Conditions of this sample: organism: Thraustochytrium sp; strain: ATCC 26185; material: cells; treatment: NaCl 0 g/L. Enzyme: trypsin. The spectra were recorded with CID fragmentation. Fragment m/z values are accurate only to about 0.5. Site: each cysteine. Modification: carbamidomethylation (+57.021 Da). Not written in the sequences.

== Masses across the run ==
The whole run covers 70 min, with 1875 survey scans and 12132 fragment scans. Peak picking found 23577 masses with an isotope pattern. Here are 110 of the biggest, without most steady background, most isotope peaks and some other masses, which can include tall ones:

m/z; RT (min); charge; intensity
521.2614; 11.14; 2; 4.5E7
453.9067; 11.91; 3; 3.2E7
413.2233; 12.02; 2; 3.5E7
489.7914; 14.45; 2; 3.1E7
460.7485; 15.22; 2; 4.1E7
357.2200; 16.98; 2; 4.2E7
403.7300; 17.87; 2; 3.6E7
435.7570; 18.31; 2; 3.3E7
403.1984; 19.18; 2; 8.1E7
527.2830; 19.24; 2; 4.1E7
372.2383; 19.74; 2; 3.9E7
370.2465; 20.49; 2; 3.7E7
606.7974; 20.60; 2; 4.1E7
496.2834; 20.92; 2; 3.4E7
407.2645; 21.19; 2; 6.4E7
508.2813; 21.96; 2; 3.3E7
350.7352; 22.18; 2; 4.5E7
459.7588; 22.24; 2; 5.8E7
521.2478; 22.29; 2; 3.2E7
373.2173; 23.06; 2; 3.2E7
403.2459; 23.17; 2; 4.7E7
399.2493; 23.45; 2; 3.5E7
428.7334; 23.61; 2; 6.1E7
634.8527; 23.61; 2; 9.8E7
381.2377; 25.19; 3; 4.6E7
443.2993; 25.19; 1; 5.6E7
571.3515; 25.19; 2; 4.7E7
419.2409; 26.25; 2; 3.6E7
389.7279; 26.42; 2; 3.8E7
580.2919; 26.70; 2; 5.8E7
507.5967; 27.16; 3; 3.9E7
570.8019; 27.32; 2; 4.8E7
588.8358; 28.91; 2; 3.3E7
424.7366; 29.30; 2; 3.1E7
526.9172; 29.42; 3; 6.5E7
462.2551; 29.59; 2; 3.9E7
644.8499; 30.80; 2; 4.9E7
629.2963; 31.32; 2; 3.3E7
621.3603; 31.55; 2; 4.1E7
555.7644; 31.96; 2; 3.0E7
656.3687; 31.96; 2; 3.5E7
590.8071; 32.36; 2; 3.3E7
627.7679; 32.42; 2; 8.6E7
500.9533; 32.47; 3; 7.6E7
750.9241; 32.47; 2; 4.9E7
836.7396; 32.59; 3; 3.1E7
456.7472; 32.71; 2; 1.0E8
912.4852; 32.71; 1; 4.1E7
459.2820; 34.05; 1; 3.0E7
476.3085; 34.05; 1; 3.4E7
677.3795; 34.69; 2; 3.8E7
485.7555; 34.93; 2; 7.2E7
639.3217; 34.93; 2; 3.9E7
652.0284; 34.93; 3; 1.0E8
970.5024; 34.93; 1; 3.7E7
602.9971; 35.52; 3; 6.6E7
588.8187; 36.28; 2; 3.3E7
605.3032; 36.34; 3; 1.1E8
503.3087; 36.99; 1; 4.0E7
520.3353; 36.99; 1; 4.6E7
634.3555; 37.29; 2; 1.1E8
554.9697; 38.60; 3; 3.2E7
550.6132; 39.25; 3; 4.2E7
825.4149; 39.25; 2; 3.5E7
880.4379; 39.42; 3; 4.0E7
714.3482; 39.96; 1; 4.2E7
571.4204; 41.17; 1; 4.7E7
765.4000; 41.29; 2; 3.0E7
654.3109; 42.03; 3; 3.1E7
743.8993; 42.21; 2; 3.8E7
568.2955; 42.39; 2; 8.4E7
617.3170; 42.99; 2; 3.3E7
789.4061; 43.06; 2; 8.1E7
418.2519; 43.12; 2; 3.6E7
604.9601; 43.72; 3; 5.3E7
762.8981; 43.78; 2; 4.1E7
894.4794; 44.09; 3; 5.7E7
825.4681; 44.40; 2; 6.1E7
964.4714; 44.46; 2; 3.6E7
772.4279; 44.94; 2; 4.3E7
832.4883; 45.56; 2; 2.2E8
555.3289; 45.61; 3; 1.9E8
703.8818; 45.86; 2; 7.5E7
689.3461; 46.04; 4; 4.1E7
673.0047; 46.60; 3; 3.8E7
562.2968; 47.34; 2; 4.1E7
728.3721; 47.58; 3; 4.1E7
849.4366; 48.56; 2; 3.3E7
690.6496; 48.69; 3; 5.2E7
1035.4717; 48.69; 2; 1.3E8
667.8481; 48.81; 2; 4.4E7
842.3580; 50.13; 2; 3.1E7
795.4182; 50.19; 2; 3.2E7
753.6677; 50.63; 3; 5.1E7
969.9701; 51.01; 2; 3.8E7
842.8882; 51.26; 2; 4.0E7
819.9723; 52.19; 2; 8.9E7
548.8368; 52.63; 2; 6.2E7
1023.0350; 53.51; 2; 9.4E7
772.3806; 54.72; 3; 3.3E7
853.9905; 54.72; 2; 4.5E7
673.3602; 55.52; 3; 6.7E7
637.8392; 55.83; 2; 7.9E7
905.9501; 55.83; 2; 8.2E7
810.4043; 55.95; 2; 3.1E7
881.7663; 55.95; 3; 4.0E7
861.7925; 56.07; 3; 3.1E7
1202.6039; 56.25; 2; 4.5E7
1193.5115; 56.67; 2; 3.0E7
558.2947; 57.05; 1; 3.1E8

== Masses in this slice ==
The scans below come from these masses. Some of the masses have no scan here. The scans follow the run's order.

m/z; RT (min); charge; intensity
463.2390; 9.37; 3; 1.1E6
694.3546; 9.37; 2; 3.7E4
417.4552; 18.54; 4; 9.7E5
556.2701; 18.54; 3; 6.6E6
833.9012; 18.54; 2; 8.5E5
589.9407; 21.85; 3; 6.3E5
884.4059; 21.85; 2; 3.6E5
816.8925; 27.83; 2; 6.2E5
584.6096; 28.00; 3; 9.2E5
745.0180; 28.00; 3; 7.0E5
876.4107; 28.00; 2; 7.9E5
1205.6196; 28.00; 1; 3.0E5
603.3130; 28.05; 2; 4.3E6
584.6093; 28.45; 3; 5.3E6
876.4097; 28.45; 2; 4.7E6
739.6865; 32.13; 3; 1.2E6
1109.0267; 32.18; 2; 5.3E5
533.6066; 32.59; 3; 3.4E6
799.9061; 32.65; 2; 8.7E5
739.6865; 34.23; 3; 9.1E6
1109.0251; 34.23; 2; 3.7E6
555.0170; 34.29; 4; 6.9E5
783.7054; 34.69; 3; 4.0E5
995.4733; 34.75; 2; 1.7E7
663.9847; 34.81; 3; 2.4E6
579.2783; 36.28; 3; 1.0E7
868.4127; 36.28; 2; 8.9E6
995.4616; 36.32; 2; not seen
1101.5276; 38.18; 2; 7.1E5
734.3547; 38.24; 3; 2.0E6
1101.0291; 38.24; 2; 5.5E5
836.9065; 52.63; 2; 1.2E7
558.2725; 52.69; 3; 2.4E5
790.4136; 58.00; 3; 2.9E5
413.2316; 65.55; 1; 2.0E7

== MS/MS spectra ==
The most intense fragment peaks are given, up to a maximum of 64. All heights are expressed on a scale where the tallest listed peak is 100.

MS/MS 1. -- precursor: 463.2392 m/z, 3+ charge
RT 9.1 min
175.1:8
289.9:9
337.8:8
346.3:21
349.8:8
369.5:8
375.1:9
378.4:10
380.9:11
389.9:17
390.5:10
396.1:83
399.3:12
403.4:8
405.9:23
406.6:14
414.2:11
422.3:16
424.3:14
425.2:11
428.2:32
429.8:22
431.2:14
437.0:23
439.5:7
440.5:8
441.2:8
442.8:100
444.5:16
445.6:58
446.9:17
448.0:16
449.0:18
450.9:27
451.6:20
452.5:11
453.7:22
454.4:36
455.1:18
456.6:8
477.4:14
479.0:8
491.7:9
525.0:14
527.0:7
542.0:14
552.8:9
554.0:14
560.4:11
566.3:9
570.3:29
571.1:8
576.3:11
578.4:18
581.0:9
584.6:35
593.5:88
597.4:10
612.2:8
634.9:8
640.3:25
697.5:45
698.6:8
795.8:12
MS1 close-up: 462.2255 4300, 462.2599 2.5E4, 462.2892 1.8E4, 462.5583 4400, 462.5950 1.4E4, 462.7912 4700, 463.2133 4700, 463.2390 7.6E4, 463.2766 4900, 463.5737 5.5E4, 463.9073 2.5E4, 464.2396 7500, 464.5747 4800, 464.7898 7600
Peptide: TTHTHLGYASATK
How sure: confident, 99%
Peak labels: 175.1 is a2, 289.9 is b5(2+), 346.3 is b6(2+), 396.1 is y11(3+), 405.9 is y8(2+), 441.2 is b4, 456.6 is b8(2+), 477.4 is y5, 491.7 is b9(2+), 525.0 is y10(2+), 578.4 is b5, 593.5 is y11(2+), 634.9 is y12-18(2+), 640.3 is y6, 697.5 is y7, 698.6 is y7+i

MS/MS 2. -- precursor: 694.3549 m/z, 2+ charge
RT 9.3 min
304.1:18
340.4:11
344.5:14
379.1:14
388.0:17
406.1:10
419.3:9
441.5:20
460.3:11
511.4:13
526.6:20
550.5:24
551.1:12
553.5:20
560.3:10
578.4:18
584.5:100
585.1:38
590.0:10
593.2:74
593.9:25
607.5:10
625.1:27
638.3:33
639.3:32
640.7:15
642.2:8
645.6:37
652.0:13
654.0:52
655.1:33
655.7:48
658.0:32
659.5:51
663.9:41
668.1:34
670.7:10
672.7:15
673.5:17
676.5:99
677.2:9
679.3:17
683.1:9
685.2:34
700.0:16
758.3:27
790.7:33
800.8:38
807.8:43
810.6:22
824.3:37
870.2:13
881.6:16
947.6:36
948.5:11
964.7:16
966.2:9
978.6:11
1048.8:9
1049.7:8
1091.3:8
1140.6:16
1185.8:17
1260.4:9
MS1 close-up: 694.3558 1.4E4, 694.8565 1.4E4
Same neutral mass as scan 1, in a different charge state and at about the same time. The peaks in common include scan 1's b4, b5 and y11(2+).
Peptide: TTHTHLGYASATK
How sure: confident, 99%
Peak labels: 340.4 is b3 or y7-18(2+), 406.1 is y4, 441.5 is b4, 460.3 is y5-17, 560.3 is b5-18, 578.4 is b5, 593.2 is y11(2+), 679.3 is y7-18, 685.2 is p-18(2+), 810.6 is y8, 947.6 is y9, 948.5 is y9+i, 1048.8 is y10, 1140.6 is b11, 1185.8 is y11

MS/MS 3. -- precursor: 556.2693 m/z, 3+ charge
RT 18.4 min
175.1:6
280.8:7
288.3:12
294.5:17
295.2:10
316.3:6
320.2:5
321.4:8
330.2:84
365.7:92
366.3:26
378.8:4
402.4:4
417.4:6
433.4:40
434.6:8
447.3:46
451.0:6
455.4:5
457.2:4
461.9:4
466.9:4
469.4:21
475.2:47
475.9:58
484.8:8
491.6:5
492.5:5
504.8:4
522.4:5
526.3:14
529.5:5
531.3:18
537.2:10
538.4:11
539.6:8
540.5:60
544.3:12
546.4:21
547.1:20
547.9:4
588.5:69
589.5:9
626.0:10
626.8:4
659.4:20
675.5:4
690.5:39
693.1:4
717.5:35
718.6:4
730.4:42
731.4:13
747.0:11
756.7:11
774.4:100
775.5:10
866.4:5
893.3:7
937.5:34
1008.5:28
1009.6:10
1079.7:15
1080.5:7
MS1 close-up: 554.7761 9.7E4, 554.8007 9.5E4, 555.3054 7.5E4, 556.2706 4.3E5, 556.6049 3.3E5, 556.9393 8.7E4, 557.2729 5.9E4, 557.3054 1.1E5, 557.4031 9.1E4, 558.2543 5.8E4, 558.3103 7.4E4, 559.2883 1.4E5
Peptide: HAEHIAAYGEGNELR
How sure: confident, 99%
Peak labels: 175.1 is y1, 288.3 is y2, 320.2 is b3-18, 330.2 is b6(2+), 365.7 is b7(2+), 378.8 is y7-18(2+), 417.4 is y3, 447.3 is b8(2+), 457.2 is b4-18, 466.9 is b9-18(2+), 469.4 is y8(2+), 475.2 is b4, 475.9 is b9(2+), 531.3 is y4, 540.5 is y10(2+) or b10(2+), 588.5 is y5, 589.5 is y5+i, 626.0 is b12(2+), 659.4 is b6, 690.5 is b13(2+), 717.5 is y6, 718.6 is y6+i, 747.0 is b14(2+), 756.7 is y14-18(2+), 774.4 is y7, 775.5 is y7+i, 937.5 is y8, 1008.5 is y9, 1009.6 is y9+i, 1079.7 is y10 or b10

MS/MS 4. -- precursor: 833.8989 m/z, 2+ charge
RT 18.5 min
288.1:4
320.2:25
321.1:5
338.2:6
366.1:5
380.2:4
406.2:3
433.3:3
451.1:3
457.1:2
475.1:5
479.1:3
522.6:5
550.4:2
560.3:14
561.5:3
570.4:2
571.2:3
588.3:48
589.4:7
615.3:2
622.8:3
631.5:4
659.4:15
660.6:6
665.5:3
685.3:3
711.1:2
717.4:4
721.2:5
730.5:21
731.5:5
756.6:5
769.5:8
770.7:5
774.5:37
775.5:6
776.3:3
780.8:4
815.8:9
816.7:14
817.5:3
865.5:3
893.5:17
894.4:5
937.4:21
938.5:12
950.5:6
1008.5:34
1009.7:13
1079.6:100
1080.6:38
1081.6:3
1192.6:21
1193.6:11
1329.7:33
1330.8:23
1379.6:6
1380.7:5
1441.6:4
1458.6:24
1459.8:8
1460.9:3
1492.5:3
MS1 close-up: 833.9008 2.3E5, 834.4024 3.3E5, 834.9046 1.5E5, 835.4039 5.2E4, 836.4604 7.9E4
The same neutral mass as scan 3, at another charge and at about the same time. Recurring here: scan 3's b4, b6, y2, y6, y7, y8 and y9.
Peptide: HAEHIAAYGEGNELR
How sure: confident, 99%
Peak labels: 288.1 is y2, 320.2 is b3-18, 338.2 is b3, 457.1 is b4-18, 475.1 is b4, 560.3 is a5, 588.3 is y5 or b5, 659.4 is b6, 660.6 is b6+i, 665.5 is y12(2+), 717.4 is y6, 730.5 is b7, 731.5 is b7+i, 774.5 is y7, 775.5 is y7+i, 865.5 is a8, 893.5 is b8, 894.4 is b8+i, 937.4 is y8, 938.5 is y8+i, 950.5 is b9, 1008.5 is y9, 1009.7 is y9+i, 1079.6 is y10, 1080.6 is y10+i, 1192.6 is y11, 1193.6 is y11+i, 1329.7 is y12, 1330.8 is y12+i, 1379.6 is b13, 1380.7 is b13+i, 1458.6 is y13

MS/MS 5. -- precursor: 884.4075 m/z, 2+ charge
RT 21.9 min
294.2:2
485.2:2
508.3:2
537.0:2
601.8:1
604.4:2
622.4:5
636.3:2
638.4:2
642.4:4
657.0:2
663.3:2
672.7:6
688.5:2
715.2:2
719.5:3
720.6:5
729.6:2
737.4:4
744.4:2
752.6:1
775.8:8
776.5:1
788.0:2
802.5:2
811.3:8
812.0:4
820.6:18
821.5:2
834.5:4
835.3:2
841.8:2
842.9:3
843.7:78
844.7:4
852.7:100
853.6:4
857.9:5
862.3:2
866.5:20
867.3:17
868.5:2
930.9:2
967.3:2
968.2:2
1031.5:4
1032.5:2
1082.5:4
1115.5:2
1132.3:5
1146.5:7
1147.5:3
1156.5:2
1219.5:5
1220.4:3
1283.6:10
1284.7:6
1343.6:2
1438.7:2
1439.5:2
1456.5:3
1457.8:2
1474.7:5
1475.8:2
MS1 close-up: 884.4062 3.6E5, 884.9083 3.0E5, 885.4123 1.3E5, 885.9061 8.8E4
Peptide: EAQGVHDTM[Oxidation]FQTIM[Oxidation]K
How sure: confident, 99%
Peak labels: 294.2 is y2, 485.2 is b5, 508.3 is y4, 604.4 is b6-18, 622.4 is b6, 636.3 is y5, 642.4 is y10(2+), 737.4 is b7, 775.8 is y13-18(2+) or y13-17(2+), 1031.5 is y8, 1032.5 is y8+i, 1115.5 is b10-17, 1146.5 is y9, 1147.5 is y9+i, 1283.6 is y10, 1284.7 is y10+i, 1343.6 is b12-18, 1457.8 is b13-17, 1474.7 is b13, 1475.8 is b13+i

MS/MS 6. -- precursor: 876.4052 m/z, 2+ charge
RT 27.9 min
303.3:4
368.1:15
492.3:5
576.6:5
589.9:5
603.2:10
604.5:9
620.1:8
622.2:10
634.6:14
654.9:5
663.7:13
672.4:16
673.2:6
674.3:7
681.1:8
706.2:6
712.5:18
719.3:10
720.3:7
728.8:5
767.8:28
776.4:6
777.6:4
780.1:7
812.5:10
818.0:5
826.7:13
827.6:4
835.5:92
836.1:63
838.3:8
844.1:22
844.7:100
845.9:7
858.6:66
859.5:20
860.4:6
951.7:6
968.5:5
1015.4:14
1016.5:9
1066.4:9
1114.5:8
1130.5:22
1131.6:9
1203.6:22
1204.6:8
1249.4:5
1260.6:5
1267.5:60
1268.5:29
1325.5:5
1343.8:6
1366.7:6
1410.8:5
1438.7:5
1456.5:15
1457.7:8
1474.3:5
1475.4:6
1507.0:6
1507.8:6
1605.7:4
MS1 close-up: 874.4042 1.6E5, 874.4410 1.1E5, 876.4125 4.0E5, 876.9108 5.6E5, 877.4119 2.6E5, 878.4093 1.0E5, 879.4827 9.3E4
Relative to scan 5, the neutral mass is about 16.00 Da lighter. The peaks in common include that scan's b6. Moved by the same mass: that scan's y4 to 492.3, y5 to 620.1, y8 to 1015.4, y9 to 1130.5, y10 to 1267.5.
Peptide: EAQGVHDTM[Oxidation]FQTIMK
How sure: confident, 99%
Peak labels: 368.1 is b4-18, 492.3 is y4, 603.2 is y5-17, 620.1 is y5, 622.2 is b6, 681.1 is b12(2+), 712.5 is y12(2+), 719.3 is b7-18, 776.4 is y13(2+), 838.3 is b8, 1015.4 is y8, 1016.5 is y8+i, 1114.5 is b10-18, 1130.5 is y9, 1131.6 is y9+i, 1260.6 is b11, 1267.5 is y10, 1268.5 is y10+i, 1366.7 is y11, 1456.5 is b13-18

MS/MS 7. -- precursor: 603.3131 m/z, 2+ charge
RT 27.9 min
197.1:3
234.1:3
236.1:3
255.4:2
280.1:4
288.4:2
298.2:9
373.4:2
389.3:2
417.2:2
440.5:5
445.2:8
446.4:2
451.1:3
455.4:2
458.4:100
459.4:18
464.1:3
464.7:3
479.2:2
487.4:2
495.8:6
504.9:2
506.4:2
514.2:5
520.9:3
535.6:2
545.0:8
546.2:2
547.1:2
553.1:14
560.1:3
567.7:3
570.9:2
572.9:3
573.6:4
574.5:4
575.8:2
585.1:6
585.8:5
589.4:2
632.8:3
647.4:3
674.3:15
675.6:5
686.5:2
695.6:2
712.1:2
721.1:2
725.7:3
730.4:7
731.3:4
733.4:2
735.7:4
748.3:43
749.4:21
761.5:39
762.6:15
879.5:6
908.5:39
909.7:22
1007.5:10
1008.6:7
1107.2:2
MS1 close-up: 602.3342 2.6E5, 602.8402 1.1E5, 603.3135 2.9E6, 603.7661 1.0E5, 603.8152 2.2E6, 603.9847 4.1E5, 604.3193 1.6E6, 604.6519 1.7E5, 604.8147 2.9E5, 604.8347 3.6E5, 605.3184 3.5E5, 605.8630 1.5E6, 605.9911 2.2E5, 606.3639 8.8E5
Peptide: TPVFSTDPSVR
How sure: confident, 99%
Peak labels: 298.2 is b3, 417.2 is a4, 445.2 is b4, 446.4 is b4+i, 458.4 is y4, 459.4 is y4+i, 514.2 is b5-18, 553.1 is y10(2+), 674.3 is y6, 730.4 is b7-18, 748.3 is b7, 749.4 is b7+i, 761.5 is y7, 762.6 is y7+i, 908.5 is y8, 909.7 is y8+i, 1007.5 is y9, 1008.6 is y9+i

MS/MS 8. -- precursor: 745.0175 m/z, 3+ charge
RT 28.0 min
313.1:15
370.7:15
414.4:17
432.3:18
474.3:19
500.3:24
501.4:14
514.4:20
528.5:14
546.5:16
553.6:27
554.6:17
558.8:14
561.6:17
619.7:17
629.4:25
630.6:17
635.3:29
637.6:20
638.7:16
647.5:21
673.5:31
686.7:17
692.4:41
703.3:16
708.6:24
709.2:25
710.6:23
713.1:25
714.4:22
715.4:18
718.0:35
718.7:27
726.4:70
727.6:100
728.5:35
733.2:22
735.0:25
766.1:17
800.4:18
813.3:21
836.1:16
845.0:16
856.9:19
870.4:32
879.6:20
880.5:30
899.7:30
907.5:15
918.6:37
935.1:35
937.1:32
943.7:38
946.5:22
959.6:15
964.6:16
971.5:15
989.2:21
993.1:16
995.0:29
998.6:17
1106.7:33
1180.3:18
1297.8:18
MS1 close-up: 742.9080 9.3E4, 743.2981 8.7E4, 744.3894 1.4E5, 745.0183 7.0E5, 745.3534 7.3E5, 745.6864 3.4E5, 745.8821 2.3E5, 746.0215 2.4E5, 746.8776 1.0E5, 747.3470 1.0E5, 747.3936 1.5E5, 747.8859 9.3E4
Peptide: M[Oxidation]TVQSAAEHGVAAGGM[Oxidation]SAALDAR
How sure: confident, 99%
Peak labels: 474.3 is y4, 635.3 is b13(2+), 692.4 is b15(2+), 703.3 is y7, 766.1 is b16(2+), 800.4 is y17(2+) or b17-18(2+), 836.1 is y18(2+) or b18-18(2+), 845.0 is b18(2+), 879.6 is y19(2+), 880.5 is b19(2+), 907.5 is y9, 937.1 is b20(2+), 943.7 is y20(2+), 946.5 is y10-18, 964.6 is y10, 971.5 is b9, 993.1 is y21(2+), 1106.7 is y12

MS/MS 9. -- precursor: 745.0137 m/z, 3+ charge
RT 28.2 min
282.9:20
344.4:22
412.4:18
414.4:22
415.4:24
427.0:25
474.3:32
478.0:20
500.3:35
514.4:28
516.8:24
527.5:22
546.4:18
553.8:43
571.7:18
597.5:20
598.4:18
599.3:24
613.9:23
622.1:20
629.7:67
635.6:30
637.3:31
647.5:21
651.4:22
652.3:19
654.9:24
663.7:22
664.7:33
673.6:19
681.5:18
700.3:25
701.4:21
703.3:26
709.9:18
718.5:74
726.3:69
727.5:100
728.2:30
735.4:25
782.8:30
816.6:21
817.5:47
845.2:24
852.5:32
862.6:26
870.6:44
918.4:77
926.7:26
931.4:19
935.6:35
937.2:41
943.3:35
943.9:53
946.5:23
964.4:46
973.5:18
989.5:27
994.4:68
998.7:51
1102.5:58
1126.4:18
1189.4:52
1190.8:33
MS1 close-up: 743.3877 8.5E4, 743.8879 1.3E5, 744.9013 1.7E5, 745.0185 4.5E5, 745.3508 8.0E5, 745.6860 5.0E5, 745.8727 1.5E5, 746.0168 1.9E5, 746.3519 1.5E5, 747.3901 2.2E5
The same precursor as scan 8 and at about the same time. Recurring here: scan 8's b13(2+), b18(2+), b20(2+), y4, y7, y10 and y20(2+).
Peptide: M[Oxidation]TVQSAAEHGVAAGGM[Oxidation]SAALDAR
How sure: confident, 99%
Peak labels: 474.3 is y4, 553.8 is y12(2+), 599.3 is y6-17, 629.7 is y20(3+), 635.6 is b13(2+), 654.9 is b14-18(2+), 663.7 is b14(2+), 700.3 is y15(2+), 703.3 is y7, 845.2 is b18(2+), 937.2 is b20(2+), 943.9 is y20(2+), 946.5 is y10-18, 964.4 is y10, 994.4 is b21(2+)

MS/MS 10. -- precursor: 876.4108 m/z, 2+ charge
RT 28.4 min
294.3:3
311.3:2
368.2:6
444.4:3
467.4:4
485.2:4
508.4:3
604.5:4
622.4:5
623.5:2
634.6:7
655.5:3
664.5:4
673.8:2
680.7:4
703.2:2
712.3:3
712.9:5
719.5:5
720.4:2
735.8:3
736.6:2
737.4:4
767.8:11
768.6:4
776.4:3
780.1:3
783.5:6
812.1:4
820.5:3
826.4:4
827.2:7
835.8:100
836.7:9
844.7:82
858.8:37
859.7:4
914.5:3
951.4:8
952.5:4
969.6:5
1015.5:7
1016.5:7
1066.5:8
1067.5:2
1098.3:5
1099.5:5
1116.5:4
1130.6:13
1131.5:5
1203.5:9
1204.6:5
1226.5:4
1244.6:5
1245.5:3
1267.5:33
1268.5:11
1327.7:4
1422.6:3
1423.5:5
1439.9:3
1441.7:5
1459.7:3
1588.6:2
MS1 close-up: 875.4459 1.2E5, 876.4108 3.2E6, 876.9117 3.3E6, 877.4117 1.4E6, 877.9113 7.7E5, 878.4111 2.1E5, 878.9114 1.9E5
The same precursor as scan 6 and at about the same time. A modification may sit on another residue here, which would move the fragments between the two sites. Shared peaks include scan 6's b6, y8, y9, y10 and y13(2+).
Peptide: EAQGVHDTMFQTIM[Oxidation]K
How sure: confident, 99%
Peak labels: 294.3 is y2, 311.3 is b3-18, 368.2 is b4-18, 467.4 is b5-18, 485.2 is b5, 508.4 is y4, 604.5 is b6-18, 622.4 is b6, 623.5 is b6+i, 634.6 is y10(2+), 737.4 is b7, 767.8 is y13-18(2+) or y13-17(2+), 776.4 is y13(2+), 783.5 is y6, 812.1 is y14(2+), 820.5 is b8-18, 914.5 is y7, 951.4 is b9-18, 969.6 is b9, 1015.5 is y8, 1099.5 is b10-17, 1116.5 is b10, 1130.6 is y9, 1131.5 is y9+i, 1226.5 is b11-18, 1244.6 is b11, 1245.5 is b11+i, 1267.5 is y10, 1268.5 is y10+i, 1327.7 is b12-18, 1441.7 is b13-17, 1588.6 is b14-17

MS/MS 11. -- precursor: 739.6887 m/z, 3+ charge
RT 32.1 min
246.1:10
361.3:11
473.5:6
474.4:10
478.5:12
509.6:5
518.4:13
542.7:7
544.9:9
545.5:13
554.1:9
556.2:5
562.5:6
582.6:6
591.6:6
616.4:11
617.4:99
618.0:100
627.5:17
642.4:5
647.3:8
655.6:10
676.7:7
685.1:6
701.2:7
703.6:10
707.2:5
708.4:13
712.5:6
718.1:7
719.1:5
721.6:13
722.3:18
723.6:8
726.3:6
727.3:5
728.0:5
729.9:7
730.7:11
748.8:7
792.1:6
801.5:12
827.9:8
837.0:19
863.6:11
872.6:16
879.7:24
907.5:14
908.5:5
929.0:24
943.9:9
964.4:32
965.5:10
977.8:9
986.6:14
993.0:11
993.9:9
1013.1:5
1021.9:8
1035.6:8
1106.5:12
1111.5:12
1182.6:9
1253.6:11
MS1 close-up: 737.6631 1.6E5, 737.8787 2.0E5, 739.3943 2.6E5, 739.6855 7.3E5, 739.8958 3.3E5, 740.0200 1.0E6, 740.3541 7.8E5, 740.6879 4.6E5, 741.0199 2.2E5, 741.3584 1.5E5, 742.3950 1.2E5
Relative to scan 9, this peptide measures about 15.97 Da lighter. Shared peaks include that scan's y4, y7, y10, y12(2+) and y20(2+). Shifted by that mass, divided by the ion's charge: scan 9's b13(2+) to 627.5, b18(2+) to 837.0, b20(2+) to 929.0, b21(2+) to 986.6.
Peptide: MTVQSAAEHGVAAGGM[Oxidation]SAALDAR
How sure: confident, 99%
Peak labels: 246.1 is y2, 361.3 is y3, 474.4 is y4, 478.5 is b9(2+), 518.4 is y11(2+), 544.9 is y12-18(2+), 545.5 is y5 or y12-17(2+), 554.1 is y12(2+), 556.2 is b11(2+), 616.4 is y6, 618.0 is b6 or b13-18(2+), 627.5 is b13(2+), 703.6 is y7, 748.8 is b16-18(2+), 801.5 is b17(2+), 837.0 is b18(2+), 863.6 is b19-18(2+), 872.6 is b19(2+), 879.7 is y19(2+), 907.5 is y9, 908.5 is y9+i, 929.0 is b20(2+), 943.9 is y20(2+), 964.4 is y10, 965.5 is y10+i, 986.6 is b21(2+), 993.0 is y21(2+), 1013.1 is b22-18(2+), 1021.9 is b22(2+), 1035.6 is y11, 1106.5 is y12, 1111.5 is b11, 1182.6 is b12, 1253.6 is b13

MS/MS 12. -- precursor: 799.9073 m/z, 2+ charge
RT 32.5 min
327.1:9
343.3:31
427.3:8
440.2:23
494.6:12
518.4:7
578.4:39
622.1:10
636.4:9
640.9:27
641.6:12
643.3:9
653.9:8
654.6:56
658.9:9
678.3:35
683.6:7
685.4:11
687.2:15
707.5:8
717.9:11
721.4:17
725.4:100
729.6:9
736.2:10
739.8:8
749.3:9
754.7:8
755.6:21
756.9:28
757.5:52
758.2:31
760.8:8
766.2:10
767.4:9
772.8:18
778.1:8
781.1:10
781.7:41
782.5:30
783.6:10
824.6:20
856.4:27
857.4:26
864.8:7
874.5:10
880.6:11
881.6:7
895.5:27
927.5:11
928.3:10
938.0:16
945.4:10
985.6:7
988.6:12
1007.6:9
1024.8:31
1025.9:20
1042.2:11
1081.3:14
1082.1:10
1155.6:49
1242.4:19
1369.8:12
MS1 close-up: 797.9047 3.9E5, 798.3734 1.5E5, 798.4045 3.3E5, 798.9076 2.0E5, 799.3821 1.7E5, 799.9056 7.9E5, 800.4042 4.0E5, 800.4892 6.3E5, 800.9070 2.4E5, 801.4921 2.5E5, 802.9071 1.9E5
Peptide: QDISPYAVAPCLHK
How sure: confident, 99%
Peak labels: 427.3 is b4-17, 578.4 is y10(2+), 622.1 is y11(2+), 636.4 is y5-18, 654.6 is y5, 678.3 is y12(2+), 687.2 is b6-17, 707.5 is y6-18, 725.4 is y6, 736.2 is y13(2+), 757.5 is b7-18, 824.6 is y7, 856.4 is b8-18, 874.5 is b8, 895.5 is y8, 927.5 is b9-18, 945.4 is b9, 1155.6 is y10

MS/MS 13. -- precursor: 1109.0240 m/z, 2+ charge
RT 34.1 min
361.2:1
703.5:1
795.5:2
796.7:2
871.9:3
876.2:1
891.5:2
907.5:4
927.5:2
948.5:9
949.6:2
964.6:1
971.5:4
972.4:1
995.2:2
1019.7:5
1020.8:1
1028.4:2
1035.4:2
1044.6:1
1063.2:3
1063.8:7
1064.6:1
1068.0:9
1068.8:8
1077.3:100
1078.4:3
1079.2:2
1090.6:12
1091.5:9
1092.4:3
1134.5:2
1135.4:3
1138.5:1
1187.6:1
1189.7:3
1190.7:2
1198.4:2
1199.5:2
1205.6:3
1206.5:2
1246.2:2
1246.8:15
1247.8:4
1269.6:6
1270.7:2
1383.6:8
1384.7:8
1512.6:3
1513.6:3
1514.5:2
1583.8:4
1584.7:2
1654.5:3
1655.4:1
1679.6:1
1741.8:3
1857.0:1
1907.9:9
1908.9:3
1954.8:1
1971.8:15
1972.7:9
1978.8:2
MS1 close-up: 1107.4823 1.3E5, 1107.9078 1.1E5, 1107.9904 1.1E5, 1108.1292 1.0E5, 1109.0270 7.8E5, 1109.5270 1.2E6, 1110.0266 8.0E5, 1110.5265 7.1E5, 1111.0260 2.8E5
Against scan 8, this peptide measures about 16.00 Da lighter. Shared peaks include that scan's b9. Moved by the same mass: scan 8's y9 to 891.5, y10 to 948.5, y12 to 1090.6.
Peptide: M[Oxidation]TVQSAAEHGVAAGGMSAALDAR
How sure: confident, 99%
Peak labels: 361.2 is y3, 891.5 is y9, 948.5 is y10, 949.6 is y10+i, 971.5 is b9, 972.4 is b9+i, 1019.7 is y11, 1020.8 is y11+i, 1035.4 is y22(2+), 1090.6 is y12, 1091.5 is y12+i, 1189.7 is y13, 1190.7 is y13+i, 1246.8 is y14, 1247.8 is y14+i, 1269.6 is b13, 1270.7 is b13+i, 1512.6 is y16, 1741.8 is y19, 1971.8 is b21, 1972.7 is b21+i

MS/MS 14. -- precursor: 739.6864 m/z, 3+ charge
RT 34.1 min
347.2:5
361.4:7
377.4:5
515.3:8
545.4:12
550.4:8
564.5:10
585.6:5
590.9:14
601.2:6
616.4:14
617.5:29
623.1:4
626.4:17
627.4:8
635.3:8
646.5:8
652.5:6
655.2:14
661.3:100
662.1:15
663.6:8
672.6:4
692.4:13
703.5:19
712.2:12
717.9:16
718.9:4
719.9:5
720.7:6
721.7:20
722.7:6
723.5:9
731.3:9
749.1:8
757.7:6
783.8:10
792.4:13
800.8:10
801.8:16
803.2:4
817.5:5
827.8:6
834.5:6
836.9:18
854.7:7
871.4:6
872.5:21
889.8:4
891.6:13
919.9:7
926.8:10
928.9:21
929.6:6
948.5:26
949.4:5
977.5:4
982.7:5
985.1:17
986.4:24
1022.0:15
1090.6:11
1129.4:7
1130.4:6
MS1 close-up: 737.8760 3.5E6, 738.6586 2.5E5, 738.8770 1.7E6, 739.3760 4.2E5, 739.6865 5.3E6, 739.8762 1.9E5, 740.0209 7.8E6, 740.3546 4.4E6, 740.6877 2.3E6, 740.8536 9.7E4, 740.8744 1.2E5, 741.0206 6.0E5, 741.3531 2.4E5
Same neutral mass as scan 13, in a different charge state and at about the same time. The peaks in common include that scan's y9, y10 and y12.
Peptide: M[Oxidation]TVQSAAEHGVAAGGMSAALDAR
How sure: confident, 99%
Peak labels: 545.4 is y5, 564.5 is b11(2+), 590.9 is b12-18(2+), 616.4 is y6, 626.4 is b13-18(2+), 635.3 is b13(2+), 692.4 is y15(2+) or b15(2+), 703.5 is y7, 792.4 is y17(2+) or b17-18(2+), 836.9 is b18(2+), 871.4 is y19(2+), 872.5 is b19(2+), 891.6 is y9, 928.9 is b20(2+), 948.5 is y10, 949.4 is y10+i, 977.5 is b21-18(2+), 985.1 is y21(2+), 986.4 is b21(2+), 1022.0 is b22(2+), 1090.6 is y12

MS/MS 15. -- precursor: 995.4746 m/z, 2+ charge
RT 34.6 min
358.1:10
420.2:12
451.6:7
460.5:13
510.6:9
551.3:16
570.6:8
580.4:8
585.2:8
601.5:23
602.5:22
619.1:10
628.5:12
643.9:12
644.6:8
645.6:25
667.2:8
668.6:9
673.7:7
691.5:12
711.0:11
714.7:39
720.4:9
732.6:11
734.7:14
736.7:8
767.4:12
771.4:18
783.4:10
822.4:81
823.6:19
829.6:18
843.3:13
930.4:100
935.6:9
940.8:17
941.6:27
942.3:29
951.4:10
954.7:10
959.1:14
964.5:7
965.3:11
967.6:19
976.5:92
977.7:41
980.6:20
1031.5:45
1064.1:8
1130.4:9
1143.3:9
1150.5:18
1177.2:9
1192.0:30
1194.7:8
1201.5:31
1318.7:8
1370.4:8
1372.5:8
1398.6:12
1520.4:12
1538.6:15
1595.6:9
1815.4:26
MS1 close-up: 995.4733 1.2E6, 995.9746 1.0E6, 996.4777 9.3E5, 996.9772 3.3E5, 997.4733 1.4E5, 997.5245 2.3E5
Peptide: VTCVNSQAVTTDYVGGYR
How sure: confident, 99%
Peak labels: 551.3 is y5, 601.5 is y11(2+), 771.4 is b7-18, 843.3 is b8-17, 930.4 is y8, 942.3 is b9-17, 1031.5 is y9, 1201.5 is y11, 1398.6 is y13-18, 1538.6 is b14

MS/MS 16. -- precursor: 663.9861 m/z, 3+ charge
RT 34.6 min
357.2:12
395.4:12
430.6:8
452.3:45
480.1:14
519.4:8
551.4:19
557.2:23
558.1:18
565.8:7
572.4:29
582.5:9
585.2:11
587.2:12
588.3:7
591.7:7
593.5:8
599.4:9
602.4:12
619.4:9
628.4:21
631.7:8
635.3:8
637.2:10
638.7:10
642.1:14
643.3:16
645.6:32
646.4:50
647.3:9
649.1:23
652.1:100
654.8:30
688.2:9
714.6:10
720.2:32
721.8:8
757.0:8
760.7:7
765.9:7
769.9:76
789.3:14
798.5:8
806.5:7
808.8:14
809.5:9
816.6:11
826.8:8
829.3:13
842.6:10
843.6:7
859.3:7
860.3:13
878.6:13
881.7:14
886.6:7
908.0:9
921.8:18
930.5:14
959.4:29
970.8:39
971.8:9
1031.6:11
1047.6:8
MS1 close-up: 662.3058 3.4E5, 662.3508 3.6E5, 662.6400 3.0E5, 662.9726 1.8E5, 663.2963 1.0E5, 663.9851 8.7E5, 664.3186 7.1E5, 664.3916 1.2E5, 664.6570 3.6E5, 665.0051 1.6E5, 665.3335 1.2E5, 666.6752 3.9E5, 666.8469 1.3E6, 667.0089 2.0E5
Same neutral mass as scan 15, in a different charge state and at about the same time. Shared peaks include scan 15's y5, y8 and y9.
Peptide: VTCVNSQAVTTDYVGGYR
How sure: confident, 99%
Peak labels: 452.3 is y4, 480.1 is b9(2+), 551.4 is y5, 565.8 is y10(2+), 572.4 is b11-18(2+), 638.7 is b12(2+), 643.3 is b6-18, 720.2 is b13(2+), 757.0 is y14-18(2+), 765.9 is y14(2+), 769.9 is b14(2+), 789.3 is b7, 798.5 is b15(2+), 806.5 is y15-18(2+), 826.8 is b16(2+), 829.3 is y7, 860.3 is b8, 886.6 is y16-18(2+), 930.5 is y8, 959.4 is b9, 1031.6 is y9

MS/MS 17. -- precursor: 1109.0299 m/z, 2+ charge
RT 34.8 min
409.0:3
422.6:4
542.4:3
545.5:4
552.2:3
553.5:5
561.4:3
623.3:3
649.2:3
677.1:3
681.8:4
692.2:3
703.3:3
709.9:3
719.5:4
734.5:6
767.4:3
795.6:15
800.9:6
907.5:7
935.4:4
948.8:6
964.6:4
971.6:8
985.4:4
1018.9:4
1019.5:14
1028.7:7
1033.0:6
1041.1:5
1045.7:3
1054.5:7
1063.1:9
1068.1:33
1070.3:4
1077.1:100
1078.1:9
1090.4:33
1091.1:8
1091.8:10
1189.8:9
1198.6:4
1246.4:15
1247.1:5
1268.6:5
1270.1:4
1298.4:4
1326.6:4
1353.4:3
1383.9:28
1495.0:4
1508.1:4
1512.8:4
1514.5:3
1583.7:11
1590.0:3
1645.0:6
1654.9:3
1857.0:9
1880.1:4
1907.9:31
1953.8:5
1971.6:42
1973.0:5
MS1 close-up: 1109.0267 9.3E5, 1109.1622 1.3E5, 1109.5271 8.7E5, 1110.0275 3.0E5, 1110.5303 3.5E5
Same neutral mass as scan 14, in a different charge state. Recurring here: scan 14's y5, y10 and y12.
Peptide: M[Oxidation]TVQSAAEHGVAAGGMSAALDAR
How sure: confident, 99%
Peak labels: 545.5 is y5, 948.8 is y10, 971.6 is b9, 1019.5 is y11, 1028.7 is b10, 1090.4 is y12, 1189.8 is y13, 1198.6 is b12, 1246.4 is y14, 1326.6 is b14, 1383.9 is y15 or b15, 1495.0 is y16-18, 1512.8 is y16, 1583.7 is y17 or b17-18, 1857.0 is b20

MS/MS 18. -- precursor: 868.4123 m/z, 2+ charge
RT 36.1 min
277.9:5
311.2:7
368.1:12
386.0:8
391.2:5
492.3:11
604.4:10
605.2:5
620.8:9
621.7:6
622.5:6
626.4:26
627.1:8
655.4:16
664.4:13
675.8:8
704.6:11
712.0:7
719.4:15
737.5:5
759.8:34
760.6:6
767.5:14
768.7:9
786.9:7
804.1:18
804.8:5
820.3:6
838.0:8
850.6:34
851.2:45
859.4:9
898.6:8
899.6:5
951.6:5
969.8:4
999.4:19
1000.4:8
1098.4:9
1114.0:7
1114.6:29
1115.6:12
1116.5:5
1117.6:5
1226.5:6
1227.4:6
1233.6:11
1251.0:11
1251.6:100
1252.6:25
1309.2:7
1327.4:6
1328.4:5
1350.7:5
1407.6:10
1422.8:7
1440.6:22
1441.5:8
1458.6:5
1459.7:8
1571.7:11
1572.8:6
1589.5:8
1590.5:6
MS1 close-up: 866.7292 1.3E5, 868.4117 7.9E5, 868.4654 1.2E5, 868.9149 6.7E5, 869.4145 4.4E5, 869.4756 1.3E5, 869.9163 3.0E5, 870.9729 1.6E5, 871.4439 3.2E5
Relative to scan 6, this peptide measures about 15.99 Da lighter. Recurring here: that scan's y4. Shifted by that mass, divided by the ion's charge: that scan's y8 to 999.4, y9 to 1114.6, y10 to 1251.6, y11 to 1350.7, y12(2+) to 704.6.
Peptide: EAQGVHDTMFQTIMK
How sure: confident, 99%
Peak labels: 311.2 is b3-18, 368.1 is b4-18, 386.0 is b4, 391.2 is y3, 492.3 is y4, 604.4 is b6-18, 626.4 is y10(2+), 675.8 is y11(2+), 704.6 is y12(2+), 719.4 is b7-18, 737.5 is b7, 759.8 is y13-18(2+), 767.5 is y6, 768.7 is y6+i, 804.1 is y14(2+), 820.3 is b8-18, 859.4 is p-18(2+), 898.6 is y7, 899.6 is y7+i, 951.6 is b9-18, 999.4 is y8, 1000.4 is y8+i, 1098.4 is b10-18, 1114.6 is y9, 1115.6 is y9+i, 1226.5 is b11-18, 1233.6 is y10-18, 1251.6 is y10, 1252.6 is y10+i, 1350.7 is y11, 1407.6 is y12, 1440.6 is b13-18, 1441.5 is b13-18+i, 1458.6 is b13, 1571.7 is b14-18

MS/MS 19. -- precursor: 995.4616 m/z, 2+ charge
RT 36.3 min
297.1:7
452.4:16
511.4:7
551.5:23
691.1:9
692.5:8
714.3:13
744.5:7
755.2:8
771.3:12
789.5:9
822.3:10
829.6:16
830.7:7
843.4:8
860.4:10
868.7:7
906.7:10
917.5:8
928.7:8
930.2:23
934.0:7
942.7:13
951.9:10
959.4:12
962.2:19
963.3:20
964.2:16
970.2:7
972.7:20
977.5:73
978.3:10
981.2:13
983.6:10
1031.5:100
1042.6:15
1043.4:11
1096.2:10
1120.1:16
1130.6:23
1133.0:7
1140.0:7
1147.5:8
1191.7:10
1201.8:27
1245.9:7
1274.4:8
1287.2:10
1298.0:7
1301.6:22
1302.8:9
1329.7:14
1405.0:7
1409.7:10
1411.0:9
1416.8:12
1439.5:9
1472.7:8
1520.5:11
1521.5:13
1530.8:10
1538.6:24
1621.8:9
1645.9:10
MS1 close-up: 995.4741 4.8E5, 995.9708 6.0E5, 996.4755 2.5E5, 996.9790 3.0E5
Same precursor as scan 15, but 2 min later. Shared peaks include scan 15's b14, y5, y9 and y11.
Peptide: VTCVNSQAVTTDYVGGYR
How sure: probable, 90%
Peak labels: 452.4 is y4, 551.5 is y5, 714.3 is y6, 771.3 is b7-18, 789.5 is b7, 829.6 is y7, 830.7 is y7+i, 843.4 is b8-17, 860.4 is b8, 959.4 is b9, 1031.5 is y9, 1042.6 is b10-18, 1130.6 is y10, 1201.8 is y11, 1329.7 is y12, 1416.8 is y13, 1439.5 is b13, 1530.8 is y14, 1538.6 is b14

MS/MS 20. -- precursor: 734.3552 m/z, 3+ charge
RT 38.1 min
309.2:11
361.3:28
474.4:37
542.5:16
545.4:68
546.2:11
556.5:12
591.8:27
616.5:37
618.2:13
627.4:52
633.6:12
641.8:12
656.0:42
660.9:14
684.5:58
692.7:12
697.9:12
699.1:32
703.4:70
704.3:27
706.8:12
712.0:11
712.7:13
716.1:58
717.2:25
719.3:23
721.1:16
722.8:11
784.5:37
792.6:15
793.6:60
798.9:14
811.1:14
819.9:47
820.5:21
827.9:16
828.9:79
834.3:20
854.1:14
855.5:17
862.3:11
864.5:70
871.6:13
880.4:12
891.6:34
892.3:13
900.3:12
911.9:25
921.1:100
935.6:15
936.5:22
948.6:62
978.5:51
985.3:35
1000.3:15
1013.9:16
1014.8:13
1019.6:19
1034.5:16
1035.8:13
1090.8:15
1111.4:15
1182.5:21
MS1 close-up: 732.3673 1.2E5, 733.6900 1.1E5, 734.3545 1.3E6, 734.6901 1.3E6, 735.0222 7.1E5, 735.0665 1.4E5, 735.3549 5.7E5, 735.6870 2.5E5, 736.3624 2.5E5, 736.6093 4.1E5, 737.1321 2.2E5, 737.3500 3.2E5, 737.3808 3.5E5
Against scan 13, this peptide measures about 15.99 Da lighter. The peaks in common include that scan's y3, y9, y10, y11, y12 and y22(2+).
Peptide: MTVQSAAEHGVAAGGMSAALDAR
How sure: confident, 99%
Peak labels: 361.3 is y3, 474.4 is y4, 545.4 is y5, 546.2 is y5+i, 556.5 is b11(2+), 591.8 is b12(2+), 616.5 is y6, 627.4 is b13(2+), 656.0 is b14(2+), 684.5 is b15(2+), 692.7 is y15(2+), 703.4 is y7, 704.3 is y7+i, 792.6 is y17(2+), 793.6 is b17(2+), 827.9 is y18(2+), 828.9 is b18(2+), 855.5 is b19-18(2+), 864.5 is b19(2+), 871.6 is y19(2+), 891.6 is y9, 921.1 is b20(2+), 935.6 is y20(2+), 948.6 is y10, 978.5 is b21(2+), 985.3 is y21(2+), 1019.6 is y11, 1035.8 is y22(2+), 1090.8 is y12

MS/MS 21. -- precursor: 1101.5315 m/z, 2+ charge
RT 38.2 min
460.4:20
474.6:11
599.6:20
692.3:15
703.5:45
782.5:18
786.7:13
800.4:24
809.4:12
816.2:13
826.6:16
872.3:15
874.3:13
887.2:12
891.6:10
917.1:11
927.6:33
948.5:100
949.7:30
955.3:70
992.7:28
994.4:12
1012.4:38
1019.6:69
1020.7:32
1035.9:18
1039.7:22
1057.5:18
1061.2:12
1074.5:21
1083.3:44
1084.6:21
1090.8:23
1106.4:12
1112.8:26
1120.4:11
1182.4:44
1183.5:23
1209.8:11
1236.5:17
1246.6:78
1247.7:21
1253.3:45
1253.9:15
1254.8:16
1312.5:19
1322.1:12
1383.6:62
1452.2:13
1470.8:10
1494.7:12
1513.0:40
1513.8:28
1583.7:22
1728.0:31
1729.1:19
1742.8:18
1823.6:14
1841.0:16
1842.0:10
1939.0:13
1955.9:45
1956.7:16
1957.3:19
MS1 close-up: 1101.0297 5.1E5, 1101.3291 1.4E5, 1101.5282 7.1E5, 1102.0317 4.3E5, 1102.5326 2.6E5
Peptide: MTVQSAAEHGVAAGGMSAALDAR via the M+1 peak
How sure: confident, 99%
Peak labels: 460.4 is b4, 703.5 is y7, 800.4 is b8-18, 891.6 is y9, 948.5 is y10, 949.7 is y10+i, 955.3 is b9, 994.4 is b10-18, 1012.4 is b10, 1019.6 is y11, 1020.7 is y11+i, 1035.9 is y22(2+), 1090.8 is y12, 1182.4 is b12, 1183.5 is b12+i, 1236.5 is b13-17, 1246.6 is y14, 1247.7 is y14+i, 1383.6 is y15, 1494.7 is y16-18, 1513.0 is y16, 1583.7 is y17, 1728.0 is b19, 1729.1 is b19+i, 1841.0 is b20, 1842.0 is b20+i, 1939.0 is b21-17, 1955.9 is b21

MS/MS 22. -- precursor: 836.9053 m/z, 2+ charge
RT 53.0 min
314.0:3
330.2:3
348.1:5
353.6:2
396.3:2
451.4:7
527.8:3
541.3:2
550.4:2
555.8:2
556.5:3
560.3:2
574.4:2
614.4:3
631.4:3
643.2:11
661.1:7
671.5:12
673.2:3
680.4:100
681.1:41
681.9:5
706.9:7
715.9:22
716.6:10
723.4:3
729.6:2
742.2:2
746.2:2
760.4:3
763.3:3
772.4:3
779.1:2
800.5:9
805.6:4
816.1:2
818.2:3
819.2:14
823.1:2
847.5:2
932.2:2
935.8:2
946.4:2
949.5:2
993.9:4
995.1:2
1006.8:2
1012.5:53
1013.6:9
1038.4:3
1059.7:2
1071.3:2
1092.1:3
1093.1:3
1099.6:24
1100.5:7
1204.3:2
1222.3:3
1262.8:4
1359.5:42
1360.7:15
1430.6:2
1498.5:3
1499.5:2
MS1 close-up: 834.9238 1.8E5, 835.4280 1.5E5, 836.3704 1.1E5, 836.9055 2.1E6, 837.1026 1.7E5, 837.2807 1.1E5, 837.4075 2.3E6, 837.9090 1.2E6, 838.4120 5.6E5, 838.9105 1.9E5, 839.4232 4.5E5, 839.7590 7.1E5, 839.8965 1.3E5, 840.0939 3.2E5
Peptide: ELAPYSPDWYYIR
How sure: confident, 99%
Peak labels: 314.0 is b3, 451.4 is y3, 556.5 is b5-18, 614.4 is y4, 643.2 is b6-18, 671.5 is y10-18(2+), 680.4 is y10(2+), 715.9 is y11(2+), 772.4 is y12(2+), 800.5 is y5, 1012.5 is y7, 1013.6 is y7+i, 1099.6 is y8, 1100.5 is y8+i, 1262.8 is y9, 1359.5 is y10, 1498.5 is b12, 1499.5 is b12+i

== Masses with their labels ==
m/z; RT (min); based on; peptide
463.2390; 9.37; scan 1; TTHTHLGYASATK
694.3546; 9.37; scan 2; TTHTHLGYASATK
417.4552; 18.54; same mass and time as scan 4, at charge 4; HAEHIAAYGEGNELR
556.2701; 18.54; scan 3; HAEHIAAYGEGNELR
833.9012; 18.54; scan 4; HAEHIAAYGEGNELR
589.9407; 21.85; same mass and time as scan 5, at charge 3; EAQGVHDTM[Oxidation]FQTIM[Oxidation]K
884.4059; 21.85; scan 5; EAQGVHDTM[Oxidation]FQTIM[Oxidation]K
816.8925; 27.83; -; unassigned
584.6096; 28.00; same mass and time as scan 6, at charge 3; EAQGVHDTM[Oxidation]FQTIMK
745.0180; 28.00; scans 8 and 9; M[Oxidation]TVQSAAEHGVAAGGM[Oxidation]SAALDAR
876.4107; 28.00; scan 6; EAQGVHDTM[Oxidation]FQTIMK
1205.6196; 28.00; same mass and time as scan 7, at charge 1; TPVFSTDPSVR
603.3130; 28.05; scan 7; TPVFSTDPSVR
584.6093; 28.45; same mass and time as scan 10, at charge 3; EAQGVHDTMFQTIM[Oxidation]K
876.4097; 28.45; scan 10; EAQGVHDTMFQTIM[Oxidation]K
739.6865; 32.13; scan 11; MTVQSAAEHGVAAGGM[Oxidation]SAALDAR
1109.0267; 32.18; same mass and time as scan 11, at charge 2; MTVQSAAEHGVAAGGM[Oxidation]SAALDAR
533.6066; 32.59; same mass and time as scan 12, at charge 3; QDISPYAVAPCLHK
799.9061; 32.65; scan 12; QDISPYAVAPCLHK
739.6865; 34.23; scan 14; M[Oxidation]TVQSAAEHGVAAGGMSAALDAR
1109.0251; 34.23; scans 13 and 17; M[Oxidation]TVQSAAEHGVAAGGMSAALDAR
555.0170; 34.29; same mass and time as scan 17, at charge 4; M[Oxidation]TVQSAAEHGVAAGGMSAALDAR
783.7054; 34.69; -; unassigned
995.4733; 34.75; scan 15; VTCVNSQAVTTDYVGGYR
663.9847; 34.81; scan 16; VTCVNSQAVTTDYVGGYR
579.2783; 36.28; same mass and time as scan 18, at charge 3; EAQGVHDTMFQTIMK
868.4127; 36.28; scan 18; EAQGVHDTMFQTIMK
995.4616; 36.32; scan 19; VTCVNSQAVTTDYVGGYR
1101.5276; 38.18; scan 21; MTVQSAAEHGVAAGGMSAALDAR via the M+1 peak
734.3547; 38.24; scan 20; MTVQSAAEHGVAAGGMSAALDAR
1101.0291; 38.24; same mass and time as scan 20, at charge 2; MTVQSAAEHGVAAGGMSAALDAR
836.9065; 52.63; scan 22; ELAPYSPDWYYIR
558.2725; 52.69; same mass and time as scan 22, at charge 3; ELAPYSPDWYYIR
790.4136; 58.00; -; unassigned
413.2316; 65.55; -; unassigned